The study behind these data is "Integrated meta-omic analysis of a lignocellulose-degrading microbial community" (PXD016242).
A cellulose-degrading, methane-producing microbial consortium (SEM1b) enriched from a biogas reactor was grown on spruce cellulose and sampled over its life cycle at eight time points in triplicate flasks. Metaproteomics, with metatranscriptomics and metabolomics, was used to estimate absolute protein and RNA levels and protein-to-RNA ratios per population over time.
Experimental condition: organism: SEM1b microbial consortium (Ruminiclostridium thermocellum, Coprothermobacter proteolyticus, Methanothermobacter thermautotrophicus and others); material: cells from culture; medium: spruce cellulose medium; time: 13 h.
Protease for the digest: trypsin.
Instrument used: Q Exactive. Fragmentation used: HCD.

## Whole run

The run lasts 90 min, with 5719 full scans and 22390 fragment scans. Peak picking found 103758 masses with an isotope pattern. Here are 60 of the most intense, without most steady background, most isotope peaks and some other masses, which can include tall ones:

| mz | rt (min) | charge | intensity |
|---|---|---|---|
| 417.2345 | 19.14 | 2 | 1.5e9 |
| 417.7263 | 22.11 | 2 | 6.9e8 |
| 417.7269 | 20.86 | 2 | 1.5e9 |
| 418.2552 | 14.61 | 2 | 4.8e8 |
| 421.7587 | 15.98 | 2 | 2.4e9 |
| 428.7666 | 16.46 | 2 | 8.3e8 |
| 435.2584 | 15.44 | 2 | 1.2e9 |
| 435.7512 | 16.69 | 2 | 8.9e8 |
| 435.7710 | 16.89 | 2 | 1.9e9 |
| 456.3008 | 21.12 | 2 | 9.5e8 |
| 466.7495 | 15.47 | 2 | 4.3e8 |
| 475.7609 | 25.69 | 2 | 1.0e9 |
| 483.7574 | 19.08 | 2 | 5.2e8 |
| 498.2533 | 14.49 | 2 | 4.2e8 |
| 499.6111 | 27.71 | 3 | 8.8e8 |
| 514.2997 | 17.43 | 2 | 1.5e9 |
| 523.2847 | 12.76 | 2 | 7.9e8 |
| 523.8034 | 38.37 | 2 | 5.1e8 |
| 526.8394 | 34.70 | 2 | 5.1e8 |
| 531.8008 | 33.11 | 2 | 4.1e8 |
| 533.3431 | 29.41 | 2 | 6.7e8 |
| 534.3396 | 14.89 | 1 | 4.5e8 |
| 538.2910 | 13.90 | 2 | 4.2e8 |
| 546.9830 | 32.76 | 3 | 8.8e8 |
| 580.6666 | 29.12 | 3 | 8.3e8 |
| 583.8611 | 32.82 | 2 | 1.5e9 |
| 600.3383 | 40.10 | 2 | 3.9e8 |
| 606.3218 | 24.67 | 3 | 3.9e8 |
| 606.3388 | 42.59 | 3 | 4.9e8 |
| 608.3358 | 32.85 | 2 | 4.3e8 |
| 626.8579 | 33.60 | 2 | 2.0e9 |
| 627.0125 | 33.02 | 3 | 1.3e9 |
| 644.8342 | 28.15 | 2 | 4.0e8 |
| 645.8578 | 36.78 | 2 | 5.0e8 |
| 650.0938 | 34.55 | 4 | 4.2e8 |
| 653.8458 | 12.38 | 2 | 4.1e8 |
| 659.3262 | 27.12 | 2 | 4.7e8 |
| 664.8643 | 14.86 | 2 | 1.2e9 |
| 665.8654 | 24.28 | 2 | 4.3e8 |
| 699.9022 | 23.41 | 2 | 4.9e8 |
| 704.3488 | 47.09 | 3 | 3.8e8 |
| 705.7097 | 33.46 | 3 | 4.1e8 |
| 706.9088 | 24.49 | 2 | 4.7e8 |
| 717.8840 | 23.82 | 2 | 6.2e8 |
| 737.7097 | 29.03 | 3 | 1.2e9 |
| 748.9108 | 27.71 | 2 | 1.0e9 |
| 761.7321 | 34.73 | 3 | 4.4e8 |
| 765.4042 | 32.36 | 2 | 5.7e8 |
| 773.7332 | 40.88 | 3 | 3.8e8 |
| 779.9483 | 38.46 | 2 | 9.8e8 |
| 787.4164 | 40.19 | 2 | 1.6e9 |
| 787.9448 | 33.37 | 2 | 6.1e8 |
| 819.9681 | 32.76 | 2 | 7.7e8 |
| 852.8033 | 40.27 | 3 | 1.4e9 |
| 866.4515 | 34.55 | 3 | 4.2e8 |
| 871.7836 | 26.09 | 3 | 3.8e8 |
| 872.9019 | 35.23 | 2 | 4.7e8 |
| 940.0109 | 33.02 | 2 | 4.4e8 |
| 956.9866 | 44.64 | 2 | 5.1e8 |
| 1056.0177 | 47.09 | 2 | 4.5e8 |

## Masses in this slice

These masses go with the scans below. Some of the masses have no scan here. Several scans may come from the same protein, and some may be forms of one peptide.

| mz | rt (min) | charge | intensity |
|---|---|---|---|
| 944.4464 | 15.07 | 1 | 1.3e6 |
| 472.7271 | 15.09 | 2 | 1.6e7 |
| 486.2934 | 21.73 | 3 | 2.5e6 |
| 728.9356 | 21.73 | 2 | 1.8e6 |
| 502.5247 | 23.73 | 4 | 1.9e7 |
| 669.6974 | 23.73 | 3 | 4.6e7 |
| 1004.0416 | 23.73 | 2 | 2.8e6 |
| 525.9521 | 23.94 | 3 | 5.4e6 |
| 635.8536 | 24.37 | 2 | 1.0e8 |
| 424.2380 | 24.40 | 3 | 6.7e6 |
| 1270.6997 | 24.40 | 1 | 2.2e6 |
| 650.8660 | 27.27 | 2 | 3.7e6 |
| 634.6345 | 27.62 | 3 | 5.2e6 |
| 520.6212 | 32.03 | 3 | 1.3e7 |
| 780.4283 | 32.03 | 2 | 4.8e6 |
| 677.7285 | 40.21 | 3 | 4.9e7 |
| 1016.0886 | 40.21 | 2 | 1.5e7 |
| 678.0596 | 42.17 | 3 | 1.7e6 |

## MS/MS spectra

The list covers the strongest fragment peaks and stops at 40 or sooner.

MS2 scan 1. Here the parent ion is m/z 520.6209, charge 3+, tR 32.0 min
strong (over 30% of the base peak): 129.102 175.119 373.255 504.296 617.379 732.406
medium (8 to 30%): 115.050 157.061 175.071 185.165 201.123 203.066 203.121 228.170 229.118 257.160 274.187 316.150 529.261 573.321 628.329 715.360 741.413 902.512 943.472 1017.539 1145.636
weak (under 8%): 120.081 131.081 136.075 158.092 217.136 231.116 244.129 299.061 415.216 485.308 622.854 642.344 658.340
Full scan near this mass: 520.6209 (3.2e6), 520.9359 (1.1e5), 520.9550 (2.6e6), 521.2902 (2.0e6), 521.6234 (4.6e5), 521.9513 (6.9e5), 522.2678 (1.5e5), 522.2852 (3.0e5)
Ranking:
1) SDIVKDGIDIMVVR (prob. 99%)
From: 3-isopropylmalate dehydrogenase (leuB, A3DHI2, Acetivibrio thermocellus)
Ions assigned: 175.119 = y1; 274.187 = y2; 373.255 = y3; 504.296 = y4; 617.379 = y5; 732.406 = y6; 902.512 = y8; 1017.539 = y9; 1145.636 = y10; 573.321 = y10^2; 622.854 = y11^2; 203.066 = b2; 316.150 = b3; 415.216 = b4; 658.340 = b6; 715.360 = b7; 943.472 = b9; 158.092 = y1-NH3; 257.160 = y2-NH3; 175.071 = a2; 201.123 = int. DI-CO; 203.121 = int. MV-CO; 228.170 = int. VK; 229.118 = int. DI; 231.116 = int. MV; 244.129 = int. KD

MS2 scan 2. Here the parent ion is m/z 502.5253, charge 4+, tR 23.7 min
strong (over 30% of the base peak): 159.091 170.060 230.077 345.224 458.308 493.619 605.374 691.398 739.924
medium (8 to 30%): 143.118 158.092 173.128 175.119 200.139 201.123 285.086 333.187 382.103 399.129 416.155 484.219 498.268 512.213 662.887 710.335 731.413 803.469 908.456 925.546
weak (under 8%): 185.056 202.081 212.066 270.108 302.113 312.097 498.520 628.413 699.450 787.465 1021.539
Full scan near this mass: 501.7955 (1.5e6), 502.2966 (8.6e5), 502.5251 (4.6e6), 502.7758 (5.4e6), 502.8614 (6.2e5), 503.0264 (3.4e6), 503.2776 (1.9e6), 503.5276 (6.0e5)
Ranking:
1) WDNLPGDKRPEAGLLGIR (prob. 99%)
From: 3-isopropylmalate dehydrogenase (leuB, A3DHI2, Acetivibrio thermocellus)
Ions assigned: 175.119 = y1; 345.224 = y3; 458.308 = y4; 628.413 = y6; 699.450 = y7; 925.546 = y9; 605.374 = y11^2; 662.887 = y12^2; 691.398 = y13^2; 739.924 = y14^2; 493.619 = y14^3; 302.113 = b2; 416.155 = b3; 158.092 = y1-NH3; 731.413 = y14-NH3^2; 787.465 = y15-H2O^2; 399.129 = b3-NH3; 512.213 = b4-NH3; 710.335 = b13-NH3^2; 498.268 = p-NH3^4; 202.081 = int. DN-CO; 230.077 = int. DN; 270.108 = int. PGD; 159.091 = Imm-W; 498.520 = p-NH3^4+i

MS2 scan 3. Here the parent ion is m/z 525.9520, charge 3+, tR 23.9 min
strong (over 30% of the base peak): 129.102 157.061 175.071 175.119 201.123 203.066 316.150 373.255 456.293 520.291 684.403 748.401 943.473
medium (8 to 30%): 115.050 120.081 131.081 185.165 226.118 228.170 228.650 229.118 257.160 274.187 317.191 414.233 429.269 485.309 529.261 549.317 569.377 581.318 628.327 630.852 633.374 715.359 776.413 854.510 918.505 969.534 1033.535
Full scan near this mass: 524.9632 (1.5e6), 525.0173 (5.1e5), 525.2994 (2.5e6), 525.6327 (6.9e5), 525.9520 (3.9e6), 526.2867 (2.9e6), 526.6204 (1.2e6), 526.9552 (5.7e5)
Compared with scan 1, the neutral mass is about 15.99 Da heavier. The peaks in common include that scan's b2, b3, b7, b9, y1, y2 and y3. Moved by the same mass: scan 1's y4 to 520.291, y5 to 633.374, y6 to 748.401, y8 to 918.505, y9 to 1033.535.
Ranking:
1) SDIVKDGIDIM[Oxidation]VVR (prob. 99%)
From: 3-isopropylmalate dehydrogenase (leuB, A3DHI2, Acetivibrio thermocellus)
Ions assigned: 175.119 = y1; 274.187 = y2; 373.255 = y3; 520.291 = y4; 633.374 = y5; 317.191 = y5^2; 748.401 = y6; 918.505 = y8; 1033.535 = y9; 581.318 = y10^2; 630.852 = y11^2; 203.066 = b2; 316.150 = b3; 715.359 = b7; 943.473 = b9; 257.160 = y2-NH3; 456.293 = y4-CH4SO; 569.377 = y5-CH4SO; 684.403 = y6-CH4SO; 854.510 = y8-CH4SO; 969.534 = y9-CH4SO; 549.317 = y10-CH4SO^2; 175.071 = a2; 201.123 = int. DI-CO; 228.170 = int. VK; 229.118 = int. DI; 414.233 = int. KDGI

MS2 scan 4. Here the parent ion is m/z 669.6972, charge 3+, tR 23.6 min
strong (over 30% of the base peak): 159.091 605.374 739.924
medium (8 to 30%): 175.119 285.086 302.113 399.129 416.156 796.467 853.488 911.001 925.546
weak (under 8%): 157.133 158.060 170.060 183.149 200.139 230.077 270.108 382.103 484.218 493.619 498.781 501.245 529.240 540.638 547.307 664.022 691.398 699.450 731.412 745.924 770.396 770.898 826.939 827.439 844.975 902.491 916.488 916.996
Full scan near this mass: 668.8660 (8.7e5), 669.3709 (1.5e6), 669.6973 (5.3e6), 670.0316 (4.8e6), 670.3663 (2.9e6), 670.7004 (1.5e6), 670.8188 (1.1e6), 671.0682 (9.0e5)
The same neutral mass as scan 2, in a different charge state and at about the same time. Shared peaks include that scan's b2, b3, y1, y7, y9, y11^2, y13^2 and y14^2.
Ranking:
1) WDNLPGDKRPEAGLLGIR (prob. 99%)
From: 3-isopropylmalate dehydrogenase (leuB, A3DHI2, Acetivibrio thermocellus)
Ions assigned: 175.119 = y1; 699.450 = y7; 925.546 = y9; 605.374 = y11^2; 691.398 = y13^2; 739.924 = y14^2; 796.467 = y15^2; 853.488 = y16^2; 911.001 = y17^2; 302.113 = b2; 416.156 = b3; 529.240 = b4; 731.412 = y14-NH3^2; 844.975 = y16-NH3^2; 902.491 = y17-NH3^2; 399.129 = b3-NH3; 501.245 = a4; 664.022 = p-NH3^3; 230.077 = int. DN; 270.108 = int. PGD; 159.091 = Imm-W

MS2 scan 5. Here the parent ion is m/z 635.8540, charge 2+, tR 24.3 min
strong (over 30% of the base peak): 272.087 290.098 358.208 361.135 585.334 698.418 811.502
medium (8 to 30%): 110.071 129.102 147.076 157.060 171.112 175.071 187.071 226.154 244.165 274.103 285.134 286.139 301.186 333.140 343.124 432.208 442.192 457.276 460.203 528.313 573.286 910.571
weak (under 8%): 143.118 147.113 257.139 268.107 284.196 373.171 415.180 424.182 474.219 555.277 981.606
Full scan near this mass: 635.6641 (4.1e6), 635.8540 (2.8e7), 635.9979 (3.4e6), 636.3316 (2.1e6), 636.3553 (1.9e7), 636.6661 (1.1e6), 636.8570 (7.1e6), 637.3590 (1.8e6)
Ranking:
1) SSDAVLLGAVGGPK (prob. 99%)
From: 3-isopropylmalate dehydrogenase (leuB, A3DHI2, Acetivibrio thermocellus)
Ions assigned: 147.113 = y1; 244.165 = y2; 301.186 = y3; 358.208 = y4; 457.276 = y5; 528.313 = y6; 585.334 = y7; 698.418 = y8; 811.502 = y9; 910.571 = y10; 981.606 = y11; 175.071 = b2; 290.098 = b3; 361.135 = b4; 460.203 = b5; 573.286 = b6; 129.102 = y1-H2O; 226.154 = y2-H2O; 157.060 = b2-H2O; 272.087 = b3-H2O; 343.124 = b4-H2O; 442.192 = b5-H2O; 555.277 = b6-H2O; 147.076 = a2; 333.140 = a4; 432.208 = a5; 143.118 = int. AV-CO; 171.112 = int. AV; 187.071 = int. DA; 274.103 = int. SDA; 284.196 = int. AVL; 286.139 = int. DAV; 373.171 = int. SDAV

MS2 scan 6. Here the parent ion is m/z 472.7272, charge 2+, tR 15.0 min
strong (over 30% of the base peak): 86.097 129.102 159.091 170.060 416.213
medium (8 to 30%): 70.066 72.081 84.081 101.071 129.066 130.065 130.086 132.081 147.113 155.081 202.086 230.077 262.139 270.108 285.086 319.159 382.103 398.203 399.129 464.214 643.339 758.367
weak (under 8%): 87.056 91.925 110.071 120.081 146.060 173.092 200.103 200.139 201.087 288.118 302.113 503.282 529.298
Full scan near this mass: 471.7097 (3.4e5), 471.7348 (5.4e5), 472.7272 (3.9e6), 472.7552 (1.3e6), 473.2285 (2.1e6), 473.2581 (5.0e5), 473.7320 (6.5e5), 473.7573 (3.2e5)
Ranking:
1) WDNLPGDK (prob. 99%)
From: 3-isopropylmalate dehydrogenase (leuB, A3DHI2, Acetivibrio thermocellus)
Ions assigned: 147.113 = y1; 262.139 = y2; 319.159 = y3; 416.213 = y4; 529.298 = y5; 643.339 = y6; 758.367 = y7; 302.113 = b2; 129.102 = y1-H2O; 130.086 = y1-NH3; 398.203 = y4-H2O; 399.129 = b3-NH3; 464.214 = p-NH3^2; 155.081 = int. PG; 230.077 = int. DN; 270.108 = int. PGD; 70.066 = Imm-P; 84.081 = Imm-K-NH3; 86.097 = Imm-L/I; 87.056 = Imm-N; 159.091 = Imm-W

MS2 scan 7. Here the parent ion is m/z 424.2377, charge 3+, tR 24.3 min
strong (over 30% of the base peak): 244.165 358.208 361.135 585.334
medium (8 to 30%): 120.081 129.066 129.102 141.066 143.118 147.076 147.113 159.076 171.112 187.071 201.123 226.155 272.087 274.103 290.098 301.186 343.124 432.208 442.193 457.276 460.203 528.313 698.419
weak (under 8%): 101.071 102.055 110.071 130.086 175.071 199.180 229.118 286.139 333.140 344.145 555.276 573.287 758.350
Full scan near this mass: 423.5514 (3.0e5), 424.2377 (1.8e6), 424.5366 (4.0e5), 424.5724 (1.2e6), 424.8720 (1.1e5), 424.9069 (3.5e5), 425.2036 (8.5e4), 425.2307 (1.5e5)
The same neutral mass as scan 5, at another charge and at about the same time. Recurring here: scan 5's y1, y2, y3, y4, y5, y6, y7 and y8.
Ranking:
1) SSDAVLLGAVGGPK (prob. 99%)
From: 3-isopropylmalate dehydrogenase (leuB, A3DHI2, Acetivibrio thermocellus)
Ions assigned: 147.113 = y1; 244.165 = y2; 301.186 = y3; 358.208 = y4; 457.276 = y5; 528.313 = y6; 585.334 = y7; 698.419 = y8; 175.071 = b2; 290.098 = b3; 361.135 = b4; 460.203 = b5; 573.287 = b6; 129.102 = y1-H2O; 130.086 = y1-NH3; 226.155 = y2-H2O; 272.087 = b3-H2O; 343.124 = b4-H2O; 442.193 = b5-H2O; 555.276 = b6-H2O; 147.076 = a2; 333.140 = a4; 432.208 = a5; 101.071 = int. GA-CO; 129.066 = int. GA; 143.118 = int. AV-CO; 159.076 = int. DA-CO; 171.112 = int. AV; 187.071 = int. DA; 274.103 = int. SDA; 286.139 = int. DAV

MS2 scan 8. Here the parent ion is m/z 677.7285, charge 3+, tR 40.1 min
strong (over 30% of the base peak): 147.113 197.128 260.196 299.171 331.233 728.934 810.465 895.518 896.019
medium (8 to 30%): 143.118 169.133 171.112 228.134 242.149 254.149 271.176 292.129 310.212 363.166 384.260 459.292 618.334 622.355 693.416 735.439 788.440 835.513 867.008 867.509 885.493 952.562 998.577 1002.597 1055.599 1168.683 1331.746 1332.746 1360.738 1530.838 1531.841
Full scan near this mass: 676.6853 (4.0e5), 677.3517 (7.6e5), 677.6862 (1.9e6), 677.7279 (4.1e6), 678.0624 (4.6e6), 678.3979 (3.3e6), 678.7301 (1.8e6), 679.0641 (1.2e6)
Ranking:
1) GALGLYANLRPAVIYQALK (prob. 99%)
From: 3-isopropylmalate dehydrogenase (leuB, A3DHI2, Acetivibrio thermocellus)
Ions assigned: 147.113 = y1; 260.196 = y2; 331.233 = y3; 459.292 = y4; 622.355 = y5; 735.439 = y6; 1002.597 = y9; 693.416 = y12^2; 728.934 = y13^2; 810.465 = y14^2; 867.008 = y15^2; 895.518 = y16^2; 242.149 = b3; 299.171 = b4; 271.176 = a4; 143.118 = int. LG-CO; 171.112 = int. LG; 228.134 = int. NL; 292.129 = int. YQ; 363.166 = int. YQA; 867.509 = y15^2+i; 896.019 = y16^2+i

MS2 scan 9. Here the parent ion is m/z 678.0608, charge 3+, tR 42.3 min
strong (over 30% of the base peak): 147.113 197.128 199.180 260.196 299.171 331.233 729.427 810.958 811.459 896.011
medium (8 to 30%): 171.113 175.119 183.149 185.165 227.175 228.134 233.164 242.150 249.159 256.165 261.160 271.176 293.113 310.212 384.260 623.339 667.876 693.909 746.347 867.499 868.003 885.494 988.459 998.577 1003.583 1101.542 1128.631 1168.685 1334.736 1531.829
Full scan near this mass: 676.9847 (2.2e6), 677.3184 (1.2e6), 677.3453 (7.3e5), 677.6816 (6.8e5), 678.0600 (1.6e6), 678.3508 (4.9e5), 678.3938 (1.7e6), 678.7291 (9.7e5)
Relative to scan 8, the neutral mass is about 1.00 Da heavier. Recurring here: scan 8's b3, b4, y1, y2 and y3. Moved by the same mass, divided by the ion's charge: that scan's y5 to 623.339, y9 to 1003.583, y12^2 to 693.909, y13^2 to 729.427, y14^2 to 810.958.
Ranking:
1) GALGLYANLRPAVIYQ[Deamidated]ALK (prob. 95%)
From: 3-isopropylmalate dehydrogenase (leuB, A3DHI2, Acetivibrio thermocellus)
Ions assigned: 147.113 = y1; 260.196 = y2; 331.233 = y3; 623.339 = y5; 1003.583 = y9; 693.909 = y12^2; 729.427 = y13^2; 810.958 = y14^2; 867.499 = y15^2; 896.011 = y16^2; 242.150 = b3; 299.171 = b4; 271.176 = a4; 171.113 = int. LG; 228.134 = int. NL; 293.113 = int. YQ[Deamidated]; 811.459 = y14^2+i; 868.003 = y15^2+i

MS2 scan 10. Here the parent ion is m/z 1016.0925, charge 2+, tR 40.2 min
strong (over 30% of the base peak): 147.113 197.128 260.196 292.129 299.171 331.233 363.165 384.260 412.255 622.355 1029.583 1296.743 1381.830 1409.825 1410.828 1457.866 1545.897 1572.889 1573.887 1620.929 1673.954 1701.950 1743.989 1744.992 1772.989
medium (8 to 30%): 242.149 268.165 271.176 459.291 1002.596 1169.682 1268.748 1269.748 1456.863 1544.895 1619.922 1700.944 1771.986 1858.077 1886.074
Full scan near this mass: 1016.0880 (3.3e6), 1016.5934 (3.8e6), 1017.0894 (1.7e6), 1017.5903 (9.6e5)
Same neutral mass as scan 8, in a different charge state and at about the same time. Recurring here: scan 8's b3, b4, y1, y2, y3, y4, y5 and y9.
Ranking:
1) GALGLYANLRPAVIYQALK (prob. 99%)
From: 3-isopropylmalate dehydrogenase (leuB, A3DHI2, Acetivibrio thermocellus)
Ions assigned: 147.113 = y1; 260.196 = y2; 331.233 = y3; 459.291 = y4; 622.355 = y5; 1002.596 = y9; 1456.863 = y13; 1619.922 = y14; 242.149 = b3; 299.171 = b4; 412.255 = b5; 1029.583 = b10; 1296.743 = b13; 1409.825 = b14; 1572.889 = b15; 1700.944 = b16; 1771.986 = b17; 1772.989 = y16-NH3; 1886.074 = y17-NH3; 271.176 = a4; 384.260 = a5; 1268.748 = a13; 1381.830 = a14; 1544.895 = a15; 1743.989 = a17; 268.165 = int. PAV; 292.129 = int. YQ; 363.165 = int. YQA; 1269.748 = a13+i; 1410.828 = b14+i; 1457.866 = y13+i; 1545.897 = a15+i; 1573.887 = b15+i; 1620.929 = y14+i; 1701.950 = b16+i; 1744.992 = a17+i

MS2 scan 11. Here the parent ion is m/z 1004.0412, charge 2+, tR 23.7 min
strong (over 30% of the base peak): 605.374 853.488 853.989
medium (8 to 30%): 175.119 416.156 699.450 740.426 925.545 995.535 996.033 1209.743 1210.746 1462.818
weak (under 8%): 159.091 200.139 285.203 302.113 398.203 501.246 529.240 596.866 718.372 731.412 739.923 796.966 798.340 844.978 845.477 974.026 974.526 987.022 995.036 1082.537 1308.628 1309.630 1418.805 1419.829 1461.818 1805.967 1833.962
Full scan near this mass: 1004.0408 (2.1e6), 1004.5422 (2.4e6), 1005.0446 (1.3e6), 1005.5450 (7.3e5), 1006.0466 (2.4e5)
The same neutral mass as scan 4, at another charge and at about the same time. The peaks in common include that scan's b3, b4, y1, y7, y9, y11^2, y14^2 and y16^2.
Ranking:
1) WDNLPGDKRPEAGLLGIR (prob. 90%)
From: 3-isopropylmalate dehydrogenase (leuB, A3DHI2, Acetivibrio thermocellus)
Ions assigned: 175.119 = y1; 699.450 = y7; 925.545 = y9; 1209.743 = y11; 605.374 = y11^2; 739.923 = y14^2; 853.488 = y16^2; 302.113 = b2; 416.156 = b3; 529.240 = b4; 798.340 = b7; 1082.537 = b9; 1308.628 = b11; 596.866 = y11-NH3^2; 1461.818 = y14-NH3; 731.412 = y14-NH3^2; 844.978 = y16-NH3^2; 501.246 = a4; 995.036 = p-H2O^2; 995.535 = p-NH3^2; 285.203 = int. KR; 398.203 = int. PGDK; 159.091 = Imm-W; 740.426 = y14^2+i; 845.477 = y16-NH3^2+i; 853.989 = y16^2+i; 996.033 = p-NH3^2+i; 1210.746 = y11+i; 1309.630 = b11+i; 1462.818 = y14-NH3+i

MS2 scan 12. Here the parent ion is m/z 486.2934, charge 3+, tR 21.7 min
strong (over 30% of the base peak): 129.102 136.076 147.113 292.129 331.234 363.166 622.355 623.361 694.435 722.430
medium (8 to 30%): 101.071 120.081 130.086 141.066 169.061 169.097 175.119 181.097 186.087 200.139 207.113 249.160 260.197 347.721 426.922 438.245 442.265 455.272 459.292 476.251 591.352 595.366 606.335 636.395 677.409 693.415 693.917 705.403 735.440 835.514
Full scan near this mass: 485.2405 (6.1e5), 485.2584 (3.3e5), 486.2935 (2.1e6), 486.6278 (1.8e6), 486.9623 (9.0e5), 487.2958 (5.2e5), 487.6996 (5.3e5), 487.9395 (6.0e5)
Compared with scan 8, this peptide measures about 574.31 Da lighter. The peaks in common include scan 8's y1, y2, y3, y4, y5, y6 and y12^2.
Ranking:
1) ANLRPAVIYQALK (prob. 99%)
From: 3-isopropylmalate dehydrogenase (leuB, A3DHI2, Acetivibrio thermocellus)
Ions assigned: 147.113 = y1; 260.197 = y2; 331.234 = y3; 459.292 = y4; 622.355 = y5; 735.440 = y6; 636.395 = y11^2; 693.415 = y12^2; 186.087 = b2; 455.272 = b4; 623.361 = b6; 722.430 = b7; 835.514 = b8; 129.102 = y1-H2O; 130.086 = y1-NH3; 442.265 = y4-NH3; 169.061 = b2-NH3; 438.245 = b4-NH3; 606.335 = b6-NH3; 705.403 = b7-NH3; 595.366 = a6; 694.435 = a7; 169.097 = int. PA; 292.129 = int. YQ; 363.166 = int. YQA; 476.251 = int. IYQA; 101.071 = Imm-Q; 136.076 = Imm-Y; 693.917 = y12^2+i

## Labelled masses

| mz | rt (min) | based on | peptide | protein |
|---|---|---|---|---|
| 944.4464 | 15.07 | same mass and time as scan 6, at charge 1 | WDNLPGDK | leuB |
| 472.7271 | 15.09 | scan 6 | WDNLPGDK | leuB |
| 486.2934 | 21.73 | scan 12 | ANLRPAVIYQALK | leuB |
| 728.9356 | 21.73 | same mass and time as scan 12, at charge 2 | ANLRPAVIYQALK | leuB |
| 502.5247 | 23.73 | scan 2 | WDNLPGDKRPEAGLLGIR | leuB |
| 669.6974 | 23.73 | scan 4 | WDNLPGDKRPEAGLLGIR | leuB |
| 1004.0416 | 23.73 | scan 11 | WDNLPGDKRPEAGLLGIR | leuB |
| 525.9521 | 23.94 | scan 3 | SDIVKDGIDIM[Oxidation]VVR | leuB |
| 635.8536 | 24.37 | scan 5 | SSDAVLLGAVGGPK | leuB |
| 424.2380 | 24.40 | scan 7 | SSDAVLLGAVGGPK | leuB |
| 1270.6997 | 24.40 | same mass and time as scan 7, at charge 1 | SSDAVLLGAVGGPK | leuB |
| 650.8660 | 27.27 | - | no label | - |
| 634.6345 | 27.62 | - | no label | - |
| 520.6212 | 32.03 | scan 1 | SDIVKDGIDIMVVR | leuB |
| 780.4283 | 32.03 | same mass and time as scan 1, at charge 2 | SDIVKDGIDIMVVR | leuB |
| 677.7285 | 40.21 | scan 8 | GALGLYANLRPAVIYQALK | leuB |
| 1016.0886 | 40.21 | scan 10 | GALGLYANLRPAVIYQALK | leuB |
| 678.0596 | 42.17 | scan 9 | GALGLYANLRPAVIYQ[Deamidated]ALK | leuB |

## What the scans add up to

- Scans 1, 2, 3, 4, 5, 6, 7, 8, 9, 10, 11 and 12: 6 peptides of 3-isopropylmalate dehydrogenase (leuB, A3DHI2, Acetivibrio thermocellus). These scans cover residues 66-116 and 123-136 of its 362 residues.